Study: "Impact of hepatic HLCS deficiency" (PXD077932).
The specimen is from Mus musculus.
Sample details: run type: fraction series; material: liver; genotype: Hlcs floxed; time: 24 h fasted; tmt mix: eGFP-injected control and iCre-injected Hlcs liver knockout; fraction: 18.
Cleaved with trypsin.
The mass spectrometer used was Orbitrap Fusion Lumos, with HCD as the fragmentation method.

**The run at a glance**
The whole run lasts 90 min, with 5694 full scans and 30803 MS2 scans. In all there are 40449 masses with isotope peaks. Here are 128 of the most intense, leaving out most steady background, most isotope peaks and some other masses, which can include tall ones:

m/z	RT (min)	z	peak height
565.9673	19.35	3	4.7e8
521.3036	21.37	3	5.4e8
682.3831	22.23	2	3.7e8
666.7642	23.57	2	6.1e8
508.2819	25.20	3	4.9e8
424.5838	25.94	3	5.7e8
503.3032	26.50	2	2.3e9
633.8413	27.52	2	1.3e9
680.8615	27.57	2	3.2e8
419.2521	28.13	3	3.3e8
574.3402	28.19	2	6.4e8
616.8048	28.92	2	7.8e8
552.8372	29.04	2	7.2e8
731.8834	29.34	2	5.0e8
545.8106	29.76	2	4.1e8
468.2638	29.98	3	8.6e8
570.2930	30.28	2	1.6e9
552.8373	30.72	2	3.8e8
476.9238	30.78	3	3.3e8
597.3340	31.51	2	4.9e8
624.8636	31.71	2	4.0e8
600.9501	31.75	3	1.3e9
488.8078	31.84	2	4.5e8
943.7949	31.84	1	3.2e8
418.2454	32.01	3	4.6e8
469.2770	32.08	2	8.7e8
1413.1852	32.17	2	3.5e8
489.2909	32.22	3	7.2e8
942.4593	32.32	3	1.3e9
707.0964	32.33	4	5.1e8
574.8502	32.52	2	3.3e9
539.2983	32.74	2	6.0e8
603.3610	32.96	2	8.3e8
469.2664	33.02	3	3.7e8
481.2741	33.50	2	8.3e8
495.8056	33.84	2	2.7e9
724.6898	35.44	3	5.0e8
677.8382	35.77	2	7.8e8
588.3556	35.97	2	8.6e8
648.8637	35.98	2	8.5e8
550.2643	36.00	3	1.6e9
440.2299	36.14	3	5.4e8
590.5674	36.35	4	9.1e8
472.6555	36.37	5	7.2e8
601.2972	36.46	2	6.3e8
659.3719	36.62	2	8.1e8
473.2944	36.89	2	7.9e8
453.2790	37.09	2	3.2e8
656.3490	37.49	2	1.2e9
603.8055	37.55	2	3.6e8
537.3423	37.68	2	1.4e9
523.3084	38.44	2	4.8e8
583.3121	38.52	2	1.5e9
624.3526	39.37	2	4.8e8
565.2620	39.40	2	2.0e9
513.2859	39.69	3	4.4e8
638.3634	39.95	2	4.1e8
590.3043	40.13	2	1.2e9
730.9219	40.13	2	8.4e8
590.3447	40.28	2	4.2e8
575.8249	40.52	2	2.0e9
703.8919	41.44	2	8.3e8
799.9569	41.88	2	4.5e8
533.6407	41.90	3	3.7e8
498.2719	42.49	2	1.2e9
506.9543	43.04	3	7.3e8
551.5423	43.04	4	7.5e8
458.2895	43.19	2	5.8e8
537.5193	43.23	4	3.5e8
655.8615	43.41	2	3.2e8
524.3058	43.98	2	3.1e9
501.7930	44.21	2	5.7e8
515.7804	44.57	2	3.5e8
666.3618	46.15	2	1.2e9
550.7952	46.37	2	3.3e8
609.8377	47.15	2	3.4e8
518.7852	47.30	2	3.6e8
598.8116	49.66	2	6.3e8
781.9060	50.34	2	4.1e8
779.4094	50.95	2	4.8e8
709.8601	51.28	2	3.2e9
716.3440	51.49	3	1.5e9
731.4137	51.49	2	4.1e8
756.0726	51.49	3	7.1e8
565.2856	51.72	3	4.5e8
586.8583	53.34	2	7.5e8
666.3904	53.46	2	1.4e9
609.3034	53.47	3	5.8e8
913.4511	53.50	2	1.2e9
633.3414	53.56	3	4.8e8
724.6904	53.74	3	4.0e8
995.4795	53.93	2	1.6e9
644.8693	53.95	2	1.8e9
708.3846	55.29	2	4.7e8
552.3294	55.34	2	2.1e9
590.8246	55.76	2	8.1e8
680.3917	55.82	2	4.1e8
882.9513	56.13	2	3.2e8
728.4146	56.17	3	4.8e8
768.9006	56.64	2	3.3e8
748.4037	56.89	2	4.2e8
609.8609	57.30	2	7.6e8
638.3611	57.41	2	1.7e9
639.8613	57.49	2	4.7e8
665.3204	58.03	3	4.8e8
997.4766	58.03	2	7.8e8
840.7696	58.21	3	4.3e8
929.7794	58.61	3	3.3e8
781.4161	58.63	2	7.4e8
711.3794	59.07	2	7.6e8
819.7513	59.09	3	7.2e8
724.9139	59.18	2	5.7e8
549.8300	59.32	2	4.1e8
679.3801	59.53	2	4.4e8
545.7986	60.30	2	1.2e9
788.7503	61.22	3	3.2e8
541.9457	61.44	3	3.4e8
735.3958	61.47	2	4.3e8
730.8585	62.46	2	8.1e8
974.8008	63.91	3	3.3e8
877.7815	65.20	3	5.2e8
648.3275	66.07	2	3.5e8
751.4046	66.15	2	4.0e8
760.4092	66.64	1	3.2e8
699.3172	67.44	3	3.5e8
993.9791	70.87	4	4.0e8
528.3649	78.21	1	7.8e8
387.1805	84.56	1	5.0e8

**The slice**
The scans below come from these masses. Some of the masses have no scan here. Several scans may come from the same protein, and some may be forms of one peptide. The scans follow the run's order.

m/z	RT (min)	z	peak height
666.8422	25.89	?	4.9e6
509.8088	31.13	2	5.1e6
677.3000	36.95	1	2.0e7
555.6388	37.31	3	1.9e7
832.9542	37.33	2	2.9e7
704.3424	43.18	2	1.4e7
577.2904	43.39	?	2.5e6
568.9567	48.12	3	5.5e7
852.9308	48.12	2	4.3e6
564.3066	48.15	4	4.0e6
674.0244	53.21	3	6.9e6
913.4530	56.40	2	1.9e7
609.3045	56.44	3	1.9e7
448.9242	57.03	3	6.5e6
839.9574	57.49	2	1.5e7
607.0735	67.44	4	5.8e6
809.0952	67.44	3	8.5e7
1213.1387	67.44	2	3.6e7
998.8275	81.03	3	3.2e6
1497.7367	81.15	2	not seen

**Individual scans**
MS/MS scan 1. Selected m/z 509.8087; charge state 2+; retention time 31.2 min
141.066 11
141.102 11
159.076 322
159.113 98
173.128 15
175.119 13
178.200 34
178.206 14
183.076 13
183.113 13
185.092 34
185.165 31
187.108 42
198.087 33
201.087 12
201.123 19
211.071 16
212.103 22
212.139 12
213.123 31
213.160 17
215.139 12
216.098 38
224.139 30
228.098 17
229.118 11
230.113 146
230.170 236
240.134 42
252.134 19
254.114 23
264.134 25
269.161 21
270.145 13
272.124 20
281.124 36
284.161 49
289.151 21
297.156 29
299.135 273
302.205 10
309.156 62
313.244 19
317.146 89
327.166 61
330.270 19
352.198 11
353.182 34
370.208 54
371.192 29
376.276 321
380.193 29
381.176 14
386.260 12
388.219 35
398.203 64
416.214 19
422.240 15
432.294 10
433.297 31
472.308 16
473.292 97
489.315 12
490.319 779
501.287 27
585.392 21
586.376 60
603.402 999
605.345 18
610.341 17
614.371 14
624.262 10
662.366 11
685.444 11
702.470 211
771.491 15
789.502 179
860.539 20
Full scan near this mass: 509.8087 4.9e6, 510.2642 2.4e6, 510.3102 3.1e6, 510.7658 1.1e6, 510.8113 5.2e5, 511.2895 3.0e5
Peak identities: 376.276 y1+; 490.319 y2+; 603.402 y3+; 702.470 y4+; 789.502 y5+; 860.539 y6+; 159.076 b2+; 230.113 b3+; 317.146 b4+; 416.214 b5+; 472.308 y2-H2O+; 473.292 y2-NH3+; 585.392 y3-H2O+; 586.376 y3-NH3+; 685.444 y4-NH3+; 771.491 y5-H2O+; 141.066 b2-H2O+; 212.103 b3-H2O+; 299.135 b4-H2O+; 398.203 b5-H2O+; 289.151 a4+; 388.219 a5+; 159.113 int SV-CO; 185.165 int VL-CO; 187.108 int SV; 198.087 int GAS-H2O; 213.160 int VL; 216.098 int GAS; 230.170 cleaved tag
Interpretation: TGASVLNK(tmt)
Chance of being right: 0.99
Competing matches: nothing close

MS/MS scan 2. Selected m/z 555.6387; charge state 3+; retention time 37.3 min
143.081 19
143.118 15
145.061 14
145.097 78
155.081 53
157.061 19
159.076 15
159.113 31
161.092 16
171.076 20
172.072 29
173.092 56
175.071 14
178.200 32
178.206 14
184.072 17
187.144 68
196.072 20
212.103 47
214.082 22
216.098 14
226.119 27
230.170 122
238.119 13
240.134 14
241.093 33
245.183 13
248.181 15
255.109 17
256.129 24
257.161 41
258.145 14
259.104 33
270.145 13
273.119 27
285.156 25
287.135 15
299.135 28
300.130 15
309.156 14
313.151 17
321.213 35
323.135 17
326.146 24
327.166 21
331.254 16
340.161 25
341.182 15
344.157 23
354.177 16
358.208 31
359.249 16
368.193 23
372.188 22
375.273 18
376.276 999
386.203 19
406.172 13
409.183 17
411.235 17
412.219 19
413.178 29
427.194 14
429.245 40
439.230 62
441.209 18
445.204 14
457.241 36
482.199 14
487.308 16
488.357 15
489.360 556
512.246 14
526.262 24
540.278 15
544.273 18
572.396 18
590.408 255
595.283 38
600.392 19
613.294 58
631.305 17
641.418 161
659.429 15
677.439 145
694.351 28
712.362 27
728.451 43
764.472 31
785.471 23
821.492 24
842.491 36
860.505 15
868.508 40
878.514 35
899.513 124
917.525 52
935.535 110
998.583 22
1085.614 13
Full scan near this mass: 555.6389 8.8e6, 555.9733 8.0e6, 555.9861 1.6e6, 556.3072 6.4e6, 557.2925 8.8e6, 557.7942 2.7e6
Peak identities: 376.276 y1+; 489.360 y2+; 245.183 y2++; 590.408 y3+; 677.439 y4+; 764.472 y5+; 821.492 y6+; 878.514 y7+; 935.535 y8+; 173.092 b2+; 287.135 b4+; 344.157 b5+; 457.241 b6+; 544.273 b7+; 631.305 b8+; 359.249 y1-NH3+; 572.396 y3-H2O+; 659.429 y4-H2O+; 860.505 y7-H2O+; 917.525 y8-H2O+; 155.081 b2-H2O+; 212.103 b3-H2O+; 326.146 b5-H2O+; 439.230 b6-H2O+; 526.262 b7-H2O+; 613.294 b8-H2O+; 712.362 b9-H2O+; 145.097 a2+; 429.245 a6+; 145.061 int GS; 157.061 int SS-H2O; 159.076 int TG; 172.072 int GGG; 175.071 int SS; 216.098 int TGG; 240.134 int GLS-H2O; 258.145 int GLS; 259.104 int GGGS; 273.119 int TGGG; 285.156 int GGGL; 230.170 cleaved tag
Interpretation: ATGGGLSSVGGGSSTIK(tmt)
Chance of being right: 0.99
Competing matches: nothing close

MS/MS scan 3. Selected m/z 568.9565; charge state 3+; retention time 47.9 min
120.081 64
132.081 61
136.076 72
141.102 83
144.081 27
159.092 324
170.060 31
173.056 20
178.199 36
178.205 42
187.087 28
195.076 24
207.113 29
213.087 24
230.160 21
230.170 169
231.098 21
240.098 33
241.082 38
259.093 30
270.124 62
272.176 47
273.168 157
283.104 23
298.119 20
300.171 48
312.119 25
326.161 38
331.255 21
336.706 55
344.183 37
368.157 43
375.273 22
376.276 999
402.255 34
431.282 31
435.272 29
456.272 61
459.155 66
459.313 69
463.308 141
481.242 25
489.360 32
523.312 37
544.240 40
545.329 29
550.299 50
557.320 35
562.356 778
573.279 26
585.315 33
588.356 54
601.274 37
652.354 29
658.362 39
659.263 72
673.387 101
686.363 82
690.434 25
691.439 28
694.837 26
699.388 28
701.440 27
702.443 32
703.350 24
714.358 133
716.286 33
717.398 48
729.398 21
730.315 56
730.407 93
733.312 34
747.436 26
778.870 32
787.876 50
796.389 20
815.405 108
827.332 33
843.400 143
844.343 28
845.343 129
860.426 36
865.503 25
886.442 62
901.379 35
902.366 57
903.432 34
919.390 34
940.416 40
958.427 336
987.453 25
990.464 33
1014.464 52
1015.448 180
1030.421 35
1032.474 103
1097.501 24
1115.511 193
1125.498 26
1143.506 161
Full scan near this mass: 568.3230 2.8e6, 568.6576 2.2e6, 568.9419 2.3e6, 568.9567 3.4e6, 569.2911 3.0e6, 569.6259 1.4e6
Peak identities: 376.276 y1+; 562.356 y2+; 747.436 y4+; 703.350 y9++; 796.389 y10++; 300.171 b2+; 456.272 b3+; 585.315 b4+; 714.358 b5+; 843.400 b6+; 958.427 b7+; 1015.448 b8+; 1143.506 b9+; 545.329 y2-NH3+; 273.168 y2-NH3++; 673.387 y3-NH3+; 730.407 y4-NH3+; 694.837 y9-NH3++; 787.876 y10-NH3++; 940.416 b7-H2O+; 1125.498 b9-H2O+; 272.176 a2+; 557.320 a4+; 686.363 a5+; 815.405 a6+; 987.453 a8+; 1115.511 a9+; 173.056 int DG; 231.098 int EE-CO; 241.082 int EE-H2O; 259.093 int EE; 544.240 int REEE; 601.274 int WREE; 159.092 imm(W); 230.170 cleaved tag
Interpretation: LWREEEDGQWK(tmt)
Chance of being right: 0.99
Competing matches: nothing close

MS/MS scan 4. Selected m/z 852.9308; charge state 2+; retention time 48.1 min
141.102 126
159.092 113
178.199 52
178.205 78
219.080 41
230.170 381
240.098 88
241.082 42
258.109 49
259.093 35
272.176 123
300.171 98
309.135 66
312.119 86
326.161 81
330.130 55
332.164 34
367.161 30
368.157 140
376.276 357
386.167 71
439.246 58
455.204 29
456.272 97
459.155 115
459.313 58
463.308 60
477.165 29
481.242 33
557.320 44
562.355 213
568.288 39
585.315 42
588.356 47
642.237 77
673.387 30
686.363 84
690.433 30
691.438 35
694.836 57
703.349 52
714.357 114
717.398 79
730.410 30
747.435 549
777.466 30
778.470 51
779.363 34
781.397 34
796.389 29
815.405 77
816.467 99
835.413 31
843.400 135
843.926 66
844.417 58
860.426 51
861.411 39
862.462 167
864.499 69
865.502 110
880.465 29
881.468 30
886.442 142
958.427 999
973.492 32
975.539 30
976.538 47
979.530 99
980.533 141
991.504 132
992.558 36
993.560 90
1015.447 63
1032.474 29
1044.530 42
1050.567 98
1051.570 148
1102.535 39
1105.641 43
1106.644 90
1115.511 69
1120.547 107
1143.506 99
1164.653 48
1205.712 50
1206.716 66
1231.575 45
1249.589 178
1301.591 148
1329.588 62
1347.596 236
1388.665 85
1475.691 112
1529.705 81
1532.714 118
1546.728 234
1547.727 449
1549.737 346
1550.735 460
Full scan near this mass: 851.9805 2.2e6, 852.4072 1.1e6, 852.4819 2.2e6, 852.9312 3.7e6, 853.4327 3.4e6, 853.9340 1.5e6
Same neutral mass as scan 3, in a different charge state and at about the same time. The peaks in common include that scan's b7+, b8+, b9+, y1+, y2+, y4+, y9++ and y10++.
Peak identities: 376.276 y1+; 562.355 y2+; 747.435 y4+; 862.462 y5+; 991.504 y6+; 1120.547 y7+; 1249.589 y8+; 703.349 y9++; 796.389 y10++; 300.171 b2+; 456.272 b3+; 585.315 b4+; 714.357 b5+; 843.400 b6+; 958.427 b7+; 1015.447 b8+; 1143.506 b9+; 1329.588 b10+; 673.387 y3-NH3+; 730.410 y4-NH3+; 973.492 y6-H2O+; 1102.535 y7-H2O+; 1231.575 y8-H2O+; 1388.665 y9-NH3+; 694.836 y9-NH3++; 439.246 b3-NH3+; 568.288 b4-NH3+; 272.176 a2+; 557.320 a4+; 686.363 a5+; 815.405 a6+; 1115.511 a9+; 1301.591 a10+; 843.926 precursor-H2O++; 844.417 precursor-NH3++; 241.082 int EE-H2O; 259.093 int EE; 159.092 imm(W); 230.170 cleaved tag
Interpretation: LWREEEDGQWK(tmt)
Chance of being right: 0.99
Competing matches: nothing close

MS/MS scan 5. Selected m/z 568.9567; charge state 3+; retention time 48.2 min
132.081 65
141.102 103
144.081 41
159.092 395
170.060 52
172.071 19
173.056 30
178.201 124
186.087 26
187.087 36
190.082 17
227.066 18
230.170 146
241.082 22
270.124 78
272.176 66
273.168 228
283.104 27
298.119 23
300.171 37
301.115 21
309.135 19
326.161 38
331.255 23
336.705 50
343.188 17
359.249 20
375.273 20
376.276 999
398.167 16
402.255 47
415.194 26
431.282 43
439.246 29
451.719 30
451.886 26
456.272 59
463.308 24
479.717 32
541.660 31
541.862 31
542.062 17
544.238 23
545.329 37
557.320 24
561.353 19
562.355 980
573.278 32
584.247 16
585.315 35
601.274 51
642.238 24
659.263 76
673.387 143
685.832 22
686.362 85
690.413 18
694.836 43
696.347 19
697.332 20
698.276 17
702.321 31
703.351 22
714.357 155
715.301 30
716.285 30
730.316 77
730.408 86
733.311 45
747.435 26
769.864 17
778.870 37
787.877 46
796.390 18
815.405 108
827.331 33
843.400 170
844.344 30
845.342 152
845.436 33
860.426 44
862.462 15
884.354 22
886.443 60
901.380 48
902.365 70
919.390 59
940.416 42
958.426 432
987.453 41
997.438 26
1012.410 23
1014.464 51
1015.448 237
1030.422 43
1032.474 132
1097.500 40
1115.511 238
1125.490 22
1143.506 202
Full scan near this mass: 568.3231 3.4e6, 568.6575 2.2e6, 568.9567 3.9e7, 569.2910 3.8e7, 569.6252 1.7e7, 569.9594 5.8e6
The same precursor as scan 3 and at about the same time. Recurring here: that scan's b7+, b8+, b9+, y1+, y2+, y4+, y9++ and y10++.
Peak identities: 376.276 y1+; 562.355 y2+; 690.413 y3+; 747.435 y4+; 862.462 y5+; 703.351 y9++; 796.390 y10++; 300.171 b2+; 456.272 b3+; 585.315 b4+; 714.357 b5+; 843.400 b6+; 958.426 b7+; 479.717 b7++; 1015.448 b8+; 1143.506 b9+; 359.249 y1-NH3+; 545.329 y2-NH3+; 273.168 y2-NH3++; 673.387 y3-NH3+; 730.408 y4-NH3+; 845.436 y5-NH3+; 694.836 y9-NH3++; 787.877 y10-NH3++; 439.246 b3-NH3+; 696.347 b5-H2O+; 697.332 b5-NH3+; 940.416 b7-H2O+; 997.438 b8-H2O+; 1125.490 b9-H2O+; 272.176 a2+; 557.320 a4+; 686.362 a5+; 815.405 a6+; 987.453 a8+; 1115.511 a9+; 173.056 int DG; 186.087 int GQ; 301.115 int DGQ; 343.188 int WR; 415.194 int REE; 544.238 int REEE; 601.274 int WREE; 159.092 imm(W); 230.170 cleaved tag
Interpretation: LWREEEDGQWK(tmt)
Chance of being right: 0.99
Competing matches: nothing close

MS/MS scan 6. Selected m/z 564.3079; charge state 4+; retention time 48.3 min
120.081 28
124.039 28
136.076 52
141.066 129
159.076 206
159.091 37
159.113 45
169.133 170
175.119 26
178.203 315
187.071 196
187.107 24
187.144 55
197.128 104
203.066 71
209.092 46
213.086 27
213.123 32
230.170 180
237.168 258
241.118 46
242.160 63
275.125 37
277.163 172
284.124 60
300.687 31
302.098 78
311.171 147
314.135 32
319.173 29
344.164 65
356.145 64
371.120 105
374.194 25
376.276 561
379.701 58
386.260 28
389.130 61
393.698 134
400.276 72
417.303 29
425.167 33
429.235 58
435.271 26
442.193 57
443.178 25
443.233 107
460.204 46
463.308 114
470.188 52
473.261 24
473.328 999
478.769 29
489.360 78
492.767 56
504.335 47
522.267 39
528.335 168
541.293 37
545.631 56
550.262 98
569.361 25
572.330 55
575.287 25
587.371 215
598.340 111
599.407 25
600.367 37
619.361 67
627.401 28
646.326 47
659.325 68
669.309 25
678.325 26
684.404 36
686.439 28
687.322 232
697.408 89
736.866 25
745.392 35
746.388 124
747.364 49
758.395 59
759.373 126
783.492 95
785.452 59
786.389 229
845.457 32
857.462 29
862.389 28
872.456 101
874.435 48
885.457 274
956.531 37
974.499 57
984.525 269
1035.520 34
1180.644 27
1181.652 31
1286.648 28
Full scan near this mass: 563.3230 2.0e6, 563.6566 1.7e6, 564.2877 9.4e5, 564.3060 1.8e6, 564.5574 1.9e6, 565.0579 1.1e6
Peak identities: 376.276 y1+; 473.328 y2+; 237.168 y2++; 587.371 y3+; 686.439 y4+; 783.492 y5+; 187.071 b2+; 302.098 b3+; 389.130 b4+; 569.361 y3-H2O+; 371.120 b4-H2O+; 470.188 b5-H2O+; 159.076 a2+; 311.171 int PVN; 314.135 int PDT; 374.194 int VHH; 435.271 int HVVV; 473.261 int VHHV; 550.262 int PDTVH; 687.322 int PDTVHH; 230.170 cleaved tag
Interpretation: GEDSVPDTVHHVVVPVNPK(tmt)
Chance of being right: 0.90
Competing matches: nothing close

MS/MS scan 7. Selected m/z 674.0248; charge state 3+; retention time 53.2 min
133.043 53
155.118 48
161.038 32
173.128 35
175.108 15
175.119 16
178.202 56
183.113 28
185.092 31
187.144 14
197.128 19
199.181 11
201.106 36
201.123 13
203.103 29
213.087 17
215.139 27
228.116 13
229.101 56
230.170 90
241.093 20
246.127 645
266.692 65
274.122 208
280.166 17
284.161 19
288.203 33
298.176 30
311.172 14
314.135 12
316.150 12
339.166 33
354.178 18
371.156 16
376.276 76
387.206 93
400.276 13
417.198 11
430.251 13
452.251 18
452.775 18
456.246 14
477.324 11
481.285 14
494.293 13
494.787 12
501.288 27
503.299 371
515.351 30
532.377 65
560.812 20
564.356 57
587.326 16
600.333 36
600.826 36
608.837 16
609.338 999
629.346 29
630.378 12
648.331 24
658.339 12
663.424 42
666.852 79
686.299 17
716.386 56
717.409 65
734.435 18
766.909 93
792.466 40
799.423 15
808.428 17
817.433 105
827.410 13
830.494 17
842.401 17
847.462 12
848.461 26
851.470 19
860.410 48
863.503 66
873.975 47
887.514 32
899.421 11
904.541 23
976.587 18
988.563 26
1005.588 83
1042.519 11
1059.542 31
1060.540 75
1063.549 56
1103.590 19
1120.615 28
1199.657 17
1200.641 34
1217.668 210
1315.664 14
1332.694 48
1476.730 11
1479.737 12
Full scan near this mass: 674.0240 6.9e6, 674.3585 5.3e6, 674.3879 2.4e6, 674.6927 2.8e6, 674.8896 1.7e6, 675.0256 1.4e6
Peak identities: 376.276 y1+; 532.377 y2+; 266.692 y2++; 734.435 y4+; 904.541 y6+; 452.775 y6++; 1005.588 y7+; 503.299 y7++; 1120.615 y8+; 560.812 y8++; 1217.668 y9+; 609.338 y9++; 1332.694 y10+; 666.852 y10++; 716.386 y11++; 766.909 y12++; 817.433 y13++; 873.975 y14++; 274.122 b2+; 387.206 b3+; 515.351 y2-NH3+; 630.378 y3-NH3+; 717.409 y4-NH3+; 830.494 y5-NH3+; 887.514 y6-NH3+; 988.563 y7-NH3+; 494.293 y7-H2O++; 494.787 y7-NH3++; 1103.590 y8-NH3+; 1199.657 y9-H2O+; 1200.641 y9-NH3+; 600.333 y9-H2O++; 600.826 y9-NH3++; 1315.664 y10-NH3+; 658.339 y10-NH3++; 808.428 y13-H2O++; 133.043 a1+; 246.127 a2+; 173.128 int TV-CO; 175.108 int TT-CO; 183.113 int TV-H2O; 185.092 int DP-CO; 187.144 int LT-CO; 197.128 int LT-H2O; 201.123 int TV; 203.103 int TT; 213.087 int DP; 215.139 int LT; 314.135 int PDT; 316.150 int TVD; 371.156 int PDTG; 417.198 int TTVD; 230.170 cleaved tag
Interpretation: C(cam)LLTTVDPDTGISDRK(tmt)
Chance of being right: 0.99
Competing matches: nothing close

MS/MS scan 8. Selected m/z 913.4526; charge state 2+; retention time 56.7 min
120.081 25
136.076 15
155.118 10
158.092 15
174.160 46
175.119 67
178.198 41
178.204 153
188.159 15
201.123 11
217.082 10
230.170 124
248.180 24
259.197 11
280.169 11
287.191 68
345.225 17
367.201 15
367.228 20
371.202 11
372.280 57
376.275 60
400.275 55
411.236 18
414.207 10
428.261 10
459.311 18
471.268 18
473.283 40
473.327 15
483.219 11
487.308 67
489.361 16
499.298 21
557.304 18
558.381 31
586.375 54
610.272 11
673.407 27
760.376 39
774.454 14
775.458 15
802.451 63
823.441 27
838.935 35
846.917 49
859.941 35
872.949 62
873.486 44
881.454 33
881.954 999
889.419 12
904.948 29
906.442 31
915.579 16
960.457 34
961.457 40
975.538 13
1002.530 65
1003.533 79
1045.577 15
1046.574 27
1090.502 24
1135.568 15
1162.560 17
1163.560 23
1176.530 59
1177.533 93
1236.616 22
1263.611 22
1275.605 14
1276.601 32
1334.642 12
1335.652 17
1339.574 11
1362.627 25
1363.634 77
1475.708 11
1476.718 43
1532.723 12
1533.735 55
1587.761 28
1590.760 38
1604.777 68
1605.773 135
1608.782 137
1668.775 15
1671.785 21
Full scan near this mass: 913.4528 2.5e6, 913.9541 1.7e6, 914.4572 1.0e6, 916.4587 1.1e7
Peak identities: 175.119 y1+; 345.225 y3+; 287.191 b1+; 400.275 b2+; 487.308 b3+; 586.375 b4+; 673.407 b5+; 802.451 b6+; 873.486 b7+; 1002.530 b8+; 1162.560 b9+; 1263.611 b10+; 1334.642 b11+; 158.092 y1-NH3+; 428.261 y4-CH4SO+; 499.298 y5-CH4SO+; 760.376 y7-CH4SO+; 889.419 y8-CH4SO+; 960.457 y9-CH4SO+; 1176.530 y11-CH4SO+; 1275.605 y12-CH4SO+; 1362.627 y13-CH4SO+; 1475.708 y14-CH4SO+; 259.197 a1+; 372.280 a2+; 459.311 a3+; 558.381 a4+; 774.454 a6+; 881.454 precursor-CH4SO++; 230.170 cleaved tag; 961.457 y9-CH4SO+ M+1; 1003.533 b8+ M+1; 1163.560 b9+ M+1; 1335.652 b11+ M+1
Interpretation: (tmt)-GLSVSEAEC(cam)TAM(ox)GLR
Chance of being right: 0.99
Competing matches: nothing close

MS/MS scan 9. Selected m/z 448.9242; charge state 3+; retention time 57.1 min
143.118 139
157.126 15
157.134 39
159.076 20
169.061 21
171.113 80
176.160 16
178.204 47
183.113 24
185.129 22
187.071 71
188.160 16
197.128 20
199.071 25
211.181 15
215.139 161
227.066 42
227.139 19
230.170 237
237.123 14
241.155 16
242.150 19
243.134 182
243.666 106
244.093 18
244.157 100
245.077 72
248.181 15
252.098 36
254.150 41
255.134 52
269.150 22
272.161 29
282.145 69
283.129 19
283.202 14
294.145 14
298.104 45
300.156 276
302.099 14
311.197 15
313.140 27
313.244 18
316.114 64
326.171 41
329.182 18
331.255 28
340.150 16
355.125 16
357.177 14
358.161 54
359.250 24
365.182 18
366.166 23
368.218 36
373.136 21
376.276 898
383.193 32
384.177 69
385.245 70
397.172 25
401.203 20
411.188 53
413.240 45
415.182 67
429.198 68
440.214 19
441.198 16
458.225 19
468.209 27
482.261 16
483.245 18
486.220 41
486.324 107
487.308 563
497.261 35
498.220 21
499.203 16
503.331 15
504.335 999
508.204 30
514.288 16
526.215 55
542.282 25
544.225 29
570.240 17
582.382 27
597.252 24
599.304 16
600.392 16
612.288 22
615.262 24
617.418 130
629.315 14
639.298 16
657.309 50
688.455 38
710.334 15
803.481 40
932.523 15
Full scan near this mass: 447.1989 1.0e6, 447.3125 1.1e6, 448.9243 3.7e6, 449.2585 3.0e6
Peak identities: 376.276 y1+; 504.335 y2+; 617.418 y3+; 688.455 y4+; 803.481 y5+; 932.523 y6+; 243.134 b2+; 300.156 b3+; 413.240 b4+; 542.282 b5+; 657.309 b6+; 359.250 y1-NH3+; 486.324 y2-H2O+; 487.308 y2-NH3+; 244.157 y2-NH3++; 600.392 y3-NH3+; 282.145 b3-H2O+; 639.298 b6-H2O+; 710.334 b7-H2O+; 215.139 a2+; 272.161 a3+; 385.245 a4+; 514.288 a5+; 629.315 a6+; 143.118 int GL-CO; 157.134 int AL-CO; 159.076 int EG-CO; 169.061 int EG-H2O; 171.113 int GL; 185.129 int AL; 187.071 int EG; 227.066 int ED-H2O; 242.150 int LQ; 245.077 int ED; 298.104 int EDA-H2O; 316.114 int EDA; 340.150 int LED-H2O; 358.161 int LED; 415.182 int GLED; 429.198 int EGLE; 230.170 cleaved tag
Interpretation: LEGLEDALQK(tmt)
Chance of being right: 0.99
Competing matches: nothing close

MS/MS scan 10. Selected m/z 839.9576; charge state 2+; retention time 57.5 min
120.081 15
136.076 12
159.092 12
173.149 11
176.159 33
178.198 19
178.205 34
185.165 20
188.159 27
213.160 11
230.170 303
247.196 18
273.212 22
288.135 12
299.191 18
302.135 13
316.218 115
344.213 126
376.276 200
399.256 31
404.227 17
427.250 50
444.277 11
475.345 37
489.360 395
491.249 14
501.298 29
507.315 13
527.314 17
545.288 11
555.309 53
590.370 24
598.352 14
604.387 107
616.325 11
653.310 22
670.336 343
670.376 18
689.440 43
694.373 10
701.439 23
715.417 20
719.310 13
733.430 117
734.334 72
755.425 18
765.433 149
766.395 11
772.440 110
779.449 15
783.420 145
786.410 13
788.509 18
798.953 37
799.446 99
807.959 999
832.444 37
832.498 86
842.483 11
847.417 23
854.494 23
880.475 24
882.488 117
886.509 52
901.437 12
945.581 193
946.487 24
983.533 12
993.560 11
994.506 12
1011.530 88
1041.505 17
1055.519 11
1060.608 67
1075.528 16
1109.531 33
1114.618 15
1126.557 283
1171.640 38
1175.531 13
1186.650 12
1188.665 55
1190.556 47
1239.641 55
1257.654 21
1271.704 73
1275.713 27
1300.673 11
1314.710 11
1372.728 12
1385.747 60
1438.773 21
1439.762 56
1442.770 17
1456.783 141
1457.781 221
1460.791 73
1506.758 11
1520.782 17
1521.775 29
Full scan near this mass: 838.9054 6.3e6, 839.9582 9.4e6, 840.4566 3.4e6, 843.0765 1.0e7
Peak identities: 376.276 y1+; 489.360 y2+; 604.387 y3+; 733.430 y4+; 832.498 y5+; 945.581 y6+; 1060.608 y7+; 1188.665 y8+; 344.213 b1+; 491.249 b2+; 734.334 b4+; 847.417 b5+; 946.487 b6+; 1075.528 b7+; 1190.556 b8+; 715.417 y4-H2O+; 1171.640 y8-NH3+; 1271.704 y9-CH4SO+; 427.250 b2-CH4SO+; 555.309 b3-CH4SO+; 670.336 b4-CH4SO+; 783.420 b5-CH4SO+; 882.488 b6-CH4SO+; 1011.530 b7-CH4SO+; 1126.557 b8-CH4SO+; 1239.641 b9-CH4SO+; 316.218 a1+; 807.959 precursor-CH4SO++; 230.170 cleaved tag
Interpretation: (tmt)-NM(ox)QDLVEDLK(tmt)
Chance of being right: 0.99
Competing matches: nothing close

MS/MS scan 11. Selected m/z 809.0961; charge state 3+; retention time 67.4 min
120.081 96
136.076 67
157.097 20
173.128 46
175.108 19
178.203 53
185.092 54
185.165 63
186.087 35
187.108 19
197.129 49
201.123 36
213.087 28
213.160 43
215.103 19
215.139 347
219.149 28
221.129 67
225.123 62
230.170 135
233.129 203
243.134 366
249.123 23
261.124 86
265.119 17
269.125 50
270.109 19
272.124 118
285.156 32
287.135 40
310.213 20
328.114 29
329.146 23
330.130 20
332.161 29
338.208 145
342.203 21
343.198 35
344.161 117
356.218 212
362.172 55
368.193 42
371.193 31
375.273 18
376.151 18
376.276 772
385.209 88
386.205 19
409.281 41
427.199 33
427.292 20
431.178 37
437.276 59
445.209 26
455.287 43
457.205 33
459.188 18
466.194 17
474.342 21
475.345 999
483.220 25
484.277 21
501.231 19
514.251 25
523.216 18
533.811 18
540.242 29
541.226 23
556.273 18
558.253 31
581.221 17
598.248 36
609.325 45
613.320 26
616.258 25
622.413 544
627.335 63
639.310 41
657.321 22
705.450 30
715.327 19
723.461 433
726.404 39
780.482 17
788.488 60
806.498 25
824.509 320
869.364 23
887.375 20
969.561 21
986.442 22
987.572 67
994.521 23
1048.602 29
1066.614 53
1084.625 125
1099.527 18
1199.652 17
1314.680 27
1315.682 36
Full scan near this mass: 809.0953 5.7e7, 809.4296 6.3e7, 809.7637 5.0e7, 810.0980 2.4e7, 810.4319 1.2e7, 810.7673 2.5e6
Peak identities: 376.276 y1+; 475.345 y2+; 622.413 y3+; 723.461 y4+; 824.509 y5+; 987.572 y6+; 1084.625 y7+; 1199.652 y8+; 1314.680 y9+; 243.134 b2+; 356.218 b3+; 455.287 b4+; 627.335 b6+; 726.404 b7+; 705.450 y4-H2O+; 806.498 y5-H2O+; 969.561 y6-H2O+; 1066.614 y7-H2O+; 533.811 y7-H2O++; 225.123 b2-H2O+; 338.208 b3-H2O+; 437.276 b4-H2O+; 609.325 b6-H2O+; 994.521 b10-H2O+; 215.139 a2+; 427.292 a4+; 157.097 int VG; 173.128 int TV-CO; 185.092 int DP-CO; 185.165 int LV-CO; 186.087 int GQ; 187.108 int DV-CO; 201.123 int TV; 213.087 int DP; 213.160 int LV; 215.103 int DV; 221.129 int TF-CO; 233.129 int PY-CO; 249.123 int TF; 261.124 int PY; 265.119 int YT; 269.125 int GQT-H2O; 272.124 int VGD; 285.156 int VGQ; 287.135 int GQT; 328.114 int DDP; 329.146 int GDVG; 330.130 int VDD; 344.161 int PYT-H2O; 362.172 int PYT; 371.193 int VGDV; 376.151 int DPY; 385.209 int LVGD; 386.205 int VGQT; 431.178 int TVDD; 120.081 imm(F); 136.076 imm(Y); 230.170 cleaved tag; 1315.682 y9+ M+1
Interpretation: EILVGDVGQTVDDPYTTFVK(tmt)
Chance of being right: 0.99
Competing matches: nothing close

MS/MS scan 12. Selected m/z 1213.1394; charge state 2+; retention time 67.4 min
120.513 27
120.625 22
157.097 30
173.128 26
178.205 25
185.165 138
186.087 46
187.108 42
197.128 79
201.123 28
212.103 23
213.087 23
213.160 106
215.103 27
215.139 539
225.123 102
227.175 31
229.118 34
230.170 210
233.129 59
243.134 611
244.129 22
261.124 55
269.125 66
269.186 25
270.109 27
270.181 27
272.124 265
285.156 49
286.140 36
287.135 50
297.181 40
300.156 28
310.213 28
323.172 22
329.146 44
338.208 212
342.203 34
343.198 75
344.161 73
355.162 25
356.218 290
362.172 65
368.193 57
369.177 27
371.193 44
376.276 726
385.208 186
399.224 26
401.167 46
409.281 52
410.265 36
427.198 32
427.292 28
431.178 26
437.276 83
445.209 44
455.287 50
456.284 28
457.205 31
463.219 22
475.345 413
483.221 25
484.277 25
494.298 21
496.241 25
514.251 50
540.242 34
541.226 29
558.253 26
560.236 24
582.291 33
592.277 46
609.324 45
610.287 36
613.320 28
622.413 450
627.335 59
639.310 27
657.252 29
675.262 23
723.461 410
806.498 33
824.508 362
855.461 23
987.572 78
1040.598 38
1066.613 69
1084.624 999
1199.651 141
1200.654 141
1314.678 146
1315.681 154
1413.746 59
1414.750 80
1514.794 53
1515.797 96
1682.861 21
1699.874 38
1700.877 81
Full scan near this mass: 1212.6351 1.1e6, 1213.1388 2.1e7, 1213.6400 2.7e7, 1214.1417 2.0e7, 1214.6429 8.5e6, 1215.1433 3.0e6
Same neutral mass as scan 11, in a different charge state and at about the same time. The peaks in common include scan 11's y2+, y3+, y4+, y5+, y6+, y7+, y8+ and y9+.
Peak identities: 376.276 y1+; 475.345 y2+; 622.413 y3+; 723.461 y4+; 824.508 y5+; 987.572 y6+; 1084.624 y7+; 1199.651 y8+; 1314.678 y9+; 1413.746 y10+; 1514.794 y11+; 1699.874 y13+; 243.134 b2+; 356.218 b3+; 455.287 b4+; 627.335 b6+; 806.498 y5-H2O+; 1066.613 y7-H2O+; 1682.861 y13-NH3+; 225.123 b2-H2O+; 338.208 b3-H2O+; 437.276 b4-H2O+; 494.298 b5-H2O+; 609.324 b6-H2O+; 215.139 a2+; 427.292 a4+; 157.097 int VG; 173.128 int TV-CO; 185.165 int LV-CO; 186.087 int GQ; 187.108 int DV-CO; 201.123 int TV; 213.087 int DP; 213.160 int LV; 215.103 int DV; 227.175 int IL; 233.129 int PY-CO; 261.124 int PY; 269.125 int GQT-H2O; 270.181 int LVG; 272.124 int VGD; 285.156 int VGQ; 287.135 int GQT; 329.146 int GDVG; 344.161 int PYT-H2O; 362.172 int PYT; 371.193 int VGDV; 385.208 int LVGD; 431.178 int TVDD; 463.219 int PYTT; 610.287 int PYTTF; 230.170 cleaved tag; 1200.654 y8+ M+1; 1315.681 y9+ M+1; 1414.750 y10+ M+1; 1515.797 y11+ M+1
Interpretation: EILVGDVGQTVDDPYTTFVK(tmt)
Chance of being right: 0.99
Competing matches: nothing close

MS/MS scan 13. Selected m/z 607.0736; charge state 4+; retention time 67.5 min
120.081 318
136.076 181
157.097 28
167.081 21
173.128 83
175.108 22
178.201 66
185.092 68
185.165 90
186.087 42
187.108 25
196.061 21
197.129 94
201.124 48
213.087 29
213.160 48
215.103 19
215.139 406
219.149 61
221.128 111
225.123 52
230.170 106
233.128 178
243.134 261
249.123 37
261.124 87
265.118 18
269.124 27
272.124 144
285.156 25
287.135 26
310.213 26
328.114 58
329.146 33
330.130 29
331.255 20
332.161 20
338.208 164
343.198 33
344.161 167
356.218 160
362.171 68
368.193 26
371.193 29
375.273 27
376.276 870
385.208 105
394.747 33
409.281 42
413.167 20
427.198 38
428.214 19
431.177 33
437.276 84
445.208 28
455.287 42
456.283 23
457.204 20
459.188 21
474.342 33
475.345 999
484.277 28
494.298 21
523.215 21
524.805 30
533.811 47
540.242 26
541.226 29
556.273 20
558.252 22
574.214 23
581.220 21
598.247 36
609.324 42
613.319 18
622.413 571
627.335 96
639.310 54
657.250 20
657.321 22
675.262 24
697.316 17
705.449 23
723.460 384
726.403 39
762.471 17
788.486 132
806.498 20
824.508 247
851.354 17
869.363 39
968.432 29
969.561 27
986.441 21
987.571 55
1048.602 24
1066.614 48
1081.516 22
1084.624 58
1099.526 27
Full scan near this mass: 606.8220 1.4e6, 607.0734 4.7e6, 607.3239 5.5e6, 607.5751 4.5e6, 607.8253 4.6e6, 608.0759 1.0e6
The same neutral mass as scan 12, at another charge and at about the same time. Shared peaks include that scan's b6+, y1+, y2+, y3+, y4+, y5+, y6+ and y7+.
Peak identities: 376.276 y1+; 475.345 y2+; 622.413 y3+; 723.460 y4+; 824.508 y5+; 987.571 y6+; 1084.624 y7+; 243.134 b2+; 356.218 b3+; 455.287 b4+; 627.335 b6+; 726.403 b7+; 705.449 y4-H2O+; 806.498 y5-H2O+; 969.561 y6-H2O+; 1066.614 y7-H2O+; 533.811 y7-H2O++; 225.123 b2-H2O+; 338.208 b3-H2O+; 437.276 b4-H2O+; 609.324 b6-H2O+; 215.139 a2+; 157.097 int VG; 173.128 int TV-CO; 185.092 int DP-CO; 185.165 int LV-CO; 186.087 int GQ; 187.108 int DV-CO; 201.124 int TV; 213.087 int DP; 213.160 int LV; 215.103 int DV; 221.128 int TF-CO; 233.128 int PY-CO; 249.123 int TF; 261.124 int PY; 265.118 int YT; 269.124 int GQT-H2O; 272.124 int VGD; 285.156 int VGQ; 287.135 int GQT; 328.114 int DDP; 329.146 int GDVG; 330.130 int VDD; 344.161 int PYT-H2O; 362.171 int PYT; 371.193 int VGDV; 385.208 int LVGD; 431.177 int TVDD; 120.081 imm(F); 136.076 imm(Y); 230.170 cleaved tag
Interpretation: EILVGDVGQTVDDPYTTFVK(tmt)
Chance of being right: 0.99
Competing matches: nothing close

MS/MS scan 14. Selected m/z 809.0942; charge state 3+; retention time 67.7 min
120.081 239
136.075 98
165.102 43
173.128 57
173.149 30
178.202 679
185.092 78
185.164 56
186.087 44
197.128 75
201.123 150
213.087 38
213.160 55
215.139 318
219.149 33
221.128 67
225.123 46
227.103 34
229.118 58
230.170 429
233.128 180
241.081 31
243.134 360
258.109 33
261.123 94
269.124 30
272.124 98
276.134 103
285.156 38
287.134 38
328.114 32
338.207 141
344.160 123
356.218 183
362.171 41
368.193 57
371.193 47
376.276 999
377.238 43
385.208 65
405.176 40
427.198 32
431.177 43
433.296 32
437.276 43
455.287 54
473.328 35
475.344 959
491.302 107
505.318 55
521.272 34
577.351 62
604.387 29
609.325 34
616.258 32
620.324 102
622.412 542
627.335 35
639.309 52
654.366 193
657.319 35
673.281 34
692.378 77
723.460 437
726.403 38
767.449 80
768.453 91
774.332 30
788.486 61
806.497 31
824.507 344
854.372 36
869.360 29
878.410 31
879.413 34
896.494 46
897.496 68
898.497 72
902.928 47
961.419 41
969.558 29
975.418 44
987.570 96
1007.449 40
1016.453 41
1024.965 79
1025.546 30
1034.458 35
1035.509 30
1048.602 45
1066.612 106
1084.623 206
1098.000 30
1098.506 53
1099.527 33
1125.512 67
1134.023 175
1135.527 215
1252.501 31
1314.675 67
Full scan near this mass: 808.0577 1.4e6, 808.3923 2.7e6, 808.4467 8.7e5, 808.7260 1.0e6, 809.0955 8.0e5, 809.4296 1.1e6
The same neutral mass as scan 12, in a different charge state and at about the same time. Shared peaks include scan 12's y1+, y2+, y3+, y4+, y5+, y6+, y7+ and y9+.
Peak identities: 376.276 y1+; 475.344 y2+; 622.412 y3+; 723.460 y4+; 824.507 y5+; 987.570 y6+; 1084.623 y7+; 1314.675 y9+; 243.134 b2+; 356.218 b3+; 455.287 b4+; 627.335 b6+; 726.403 b7+; 806.497 y5-H2O+; 969.558 y6-H2O+; 1066.612 y7-H2O+; 225.123 b2-H2O+; 338.207 b3-H2O+; 437.276 b4-H2O+; 609.325 b6-H2O+; 215.139 a2+; 173.128 int TV-CO; 185.092 int DP-CO; 185.164 int LV-CO; 186.087 int GQ; 201.123 int TV; 213.087 int DP; 213.160 int LV; 233.128 int PY-CO; 261.123 int PY; 269.124 int GQT-H2O; 272.124 int VGD; 285.156 int VGQ; 287.134 int GQT; 328.114 int DDP; 344.160 int PYT-H2O; 362.171 int PYT; 371.193 int VGDV; 385.208 int LVGD; 431.177 int TVDD; 120.081 imm(F); 136.075 imm(Y); 230.170 cleaved tag
Interpretation: EILVGDVGQTVDDPYTTFVK(tmt)
Chance of being right: 0.99
Competing matches: nothing close

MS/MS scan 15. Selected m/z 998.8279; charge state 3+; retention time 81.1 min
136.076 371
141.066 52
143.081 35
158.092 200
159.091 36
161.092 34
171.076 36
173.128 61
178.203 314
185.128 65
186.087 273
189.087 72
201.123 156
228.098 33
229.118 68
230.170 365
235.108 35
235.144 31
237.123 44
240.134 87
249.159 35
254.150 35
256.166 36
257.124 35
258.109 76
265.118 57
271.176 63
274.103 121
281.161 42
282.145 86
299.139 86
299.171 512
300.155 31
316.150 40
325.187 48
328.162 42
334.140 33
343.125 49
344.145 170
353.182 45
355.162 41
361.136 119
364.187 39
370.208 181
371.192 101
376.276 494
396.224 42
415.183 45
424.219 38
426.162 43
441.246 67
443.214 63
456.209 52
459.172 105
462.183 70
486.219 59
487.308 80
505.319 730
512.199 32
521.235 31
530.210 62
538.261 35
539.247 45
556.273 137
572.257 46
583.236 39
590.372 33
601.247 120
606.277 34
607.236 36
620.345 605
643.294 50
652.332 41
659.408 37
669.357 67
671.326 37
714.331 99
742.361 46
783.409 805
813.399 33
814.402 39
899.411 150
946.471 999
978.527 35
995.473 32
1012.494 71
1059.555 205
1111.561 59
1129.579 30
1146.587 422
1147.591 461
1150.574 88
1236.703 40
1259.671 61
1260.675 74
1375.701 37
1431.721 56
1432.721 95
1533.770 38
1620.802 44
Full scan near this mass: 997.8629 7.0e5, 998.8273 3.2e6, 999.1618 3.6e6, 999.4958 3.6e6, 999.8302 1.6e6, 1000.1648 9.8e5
Peak identities: 376.276 y1+; 505.319 y2+; 620.345 y3+; 783.409 y4+; 946.471 y5+; 1059.555 y6+; 1146.587 y7+; 1259.671 y8+; 1431.721 y10+; 186.087 b2+; 299.171 b3+; 370.208 b4+; 441.246 b5+; 556.273 b6+; 669.357 b7+; 899.411 b9+; 1012.494 b10+; 1111.561 b11+; 487.308 y2-H2O+; 281.161 b3-H2O+; 282.145 b3-NH3+; 353.182 b4-NH3+; 424.219 b5-NH3+; 538.261 b6-H2O+; 539.247 b6-NH3+; 652.332 b7-NH3+; 995.473 b10-NH3+; 158.092 a2+; 271.176 a3+; 143.081 int AA; 161.092 int TS-CO; 171.076 int TS-H2O; 173.128 int IS-CO; 185.128 int AL; 189.087 int TS; 201.123 int IS; 229.118 int DI; 237.123 int YT-CO; 256.166 int ALA; 258.109 int AAD; 265.118 int YT; 274.103 int TGD; 300.155 int ADI; 316.150 int DIS; 344.145 int DID; 361.136 int STGD; 364.187 int VYT; 371.192 int LAAD; 415.183 int ADID; 443.214 int DDIV; 459.172 int DIDD; 136.076 imm(Y); 230.170 cleaved tag; 1147.591 y7+ M+1; 1260.675 y8+ M+1; 1432.721 y10+ M+1
Interpretation: NALAADIDDIVYTSTGDISIYYDEK(tmt)
Chance of being right: 0.99
Competing matches: nothing close

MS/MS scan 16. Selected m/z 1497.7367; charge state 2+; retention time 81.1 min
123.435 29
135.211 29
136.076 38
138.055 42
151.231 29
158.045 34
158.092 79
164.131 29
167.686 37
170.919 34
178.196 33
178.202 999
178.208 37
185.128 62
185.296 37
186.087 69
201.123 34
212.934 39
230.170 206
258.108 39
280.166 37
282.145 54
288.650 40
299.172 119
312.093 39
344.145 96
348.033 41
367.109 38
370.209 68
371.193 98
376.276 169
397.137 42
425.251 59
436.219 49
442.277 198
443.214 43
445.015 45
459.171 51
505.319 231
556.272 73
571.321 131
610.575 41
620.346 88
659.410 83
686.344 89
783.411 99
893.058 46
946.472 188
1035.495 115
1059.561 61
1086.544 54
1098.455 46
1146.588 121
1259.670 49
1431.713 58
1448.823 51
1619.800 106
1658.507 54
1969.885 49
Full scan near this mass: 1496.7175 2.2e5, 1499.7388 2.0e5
The same neutral mass as scan 15, in a different charge state and at about the same time. The peaks in common include that scan's y2+, y3+, y4+, y5+, y6+, y7+, y8+ and y10+.
Peak identities: 376.276 y1+; 505.319 y2+; 620.346 y3+; 783.411 y4+; 946.472 y5+; 1059.561 y6+; 1146.588 y7+; 1259.670 y8+; 1431.713 y10+; 1619.800 y12+; 186.087 b2+; 299.172 b3+; 370.209 b4+; 556.272 b6+; 282.145 b3-NH3+; 158.092 a2+; 258.108 int AAD; 344.145 int DID; 371.193 int LAAD; 443.214 int DDIV; 459.171 int DIDD; 136.076 imm(Y); 230.170 cleaved tag
Interpretation: NALAADIDDIVYTSTGDISIYYDEK(tmt)
Chance of being right: 0.99
Competing matches: nothing close

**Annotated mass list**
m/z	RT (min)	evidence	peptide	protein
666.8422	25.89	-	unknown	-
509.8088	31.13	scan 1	TGASVLNK(tmt)	Ddx1
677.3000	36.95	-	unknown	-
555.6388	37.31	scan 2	ATGGGLSSVGGGSSTIK(tmt)	KRT6B of Homo sapiens (or a close relative), a contaminant
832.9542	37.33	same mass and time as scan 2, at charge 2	ATGGGLSSVGGGSSTIK(tmt)	KRT6B of Homo sapiens (or a close relative), a contaminant
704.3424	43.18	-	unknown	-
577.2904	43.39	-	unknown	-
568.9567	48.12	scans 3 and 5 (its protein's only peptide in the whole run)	LWREEEDGQWK(tmt)	Sec13 (rests on one peptide)
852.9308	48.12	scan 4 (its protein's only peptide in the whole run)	LWREEEDGQWK(tmt)	Sec13 (rests on one peptide)
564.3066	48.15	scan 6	GEDSVPDTVHHVVVPVNPK(tmt)	Ddx1
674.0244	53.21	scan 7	C(cam)LLTTVDPDTGISDRK(tmt)	Mtarc1
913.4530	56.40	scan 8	(tmt)-GLSVSEAEC(cam)TAM(ox)GLR	Mtarc1
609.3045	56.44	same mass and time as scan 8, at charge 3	(tmt)-GLSVSEAEC(cam)TAM(ox)GLR	Mtarc1
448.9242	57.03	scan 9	LEGLEDALQK(tmt)	KRT6B of Homo sapiens (or a close relative), a contaminant
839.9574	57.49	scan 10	(tmt)-NM(ox)QDLVEDLK(tmt)	KRT6B of Homo sapiens (or a close relative), a contaminant
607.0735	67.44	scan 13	EILVGDVGQTVDDPYTTFVK(tmt)	Cfl1
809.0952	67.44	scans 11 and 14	EILVGDVGQTVDDPYTTFVK(tmt)	Cfl1
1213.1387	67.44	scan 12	EILVGDVGQTVDDPYTTFVK(tmt)	Cfl1
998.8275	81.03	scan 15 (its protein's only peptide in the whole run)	NALAADIDDIVYTSTGDISIYYDEK(tmt)	Maip1 (rests on one peptide)
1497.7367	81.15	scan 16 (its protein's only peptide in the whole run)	NALAADIDDIVYTSTGDISIYYDEK(tmt)	Maip1 (rests on one peptide)

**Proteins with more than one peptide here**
- Scans 1 and 6: 2 peptides of ATP-dependent RNA helicase DDX1 (Ddx1, Q91VR5). These scans cover residues 83-90 and 433-451 of its 740 residues.
- Scans 2, 9 and 10: 3 peptides of Keratin, type II cytoskeletal 6B (KRT6B, P04259, Homo sapiens), a common contaminant. These scans cover residues 241-250, 427-436 and 534-550 of its 564 residues. 1 of the peptides could also come from a close relative.
- Scans 7 and 8: 2 peptides of Mitochondrial amidoxime-reducing component 1 (Mtarc1, Q9CW42). These scans cover residues 74-88 and 276-291 of its 340 residues.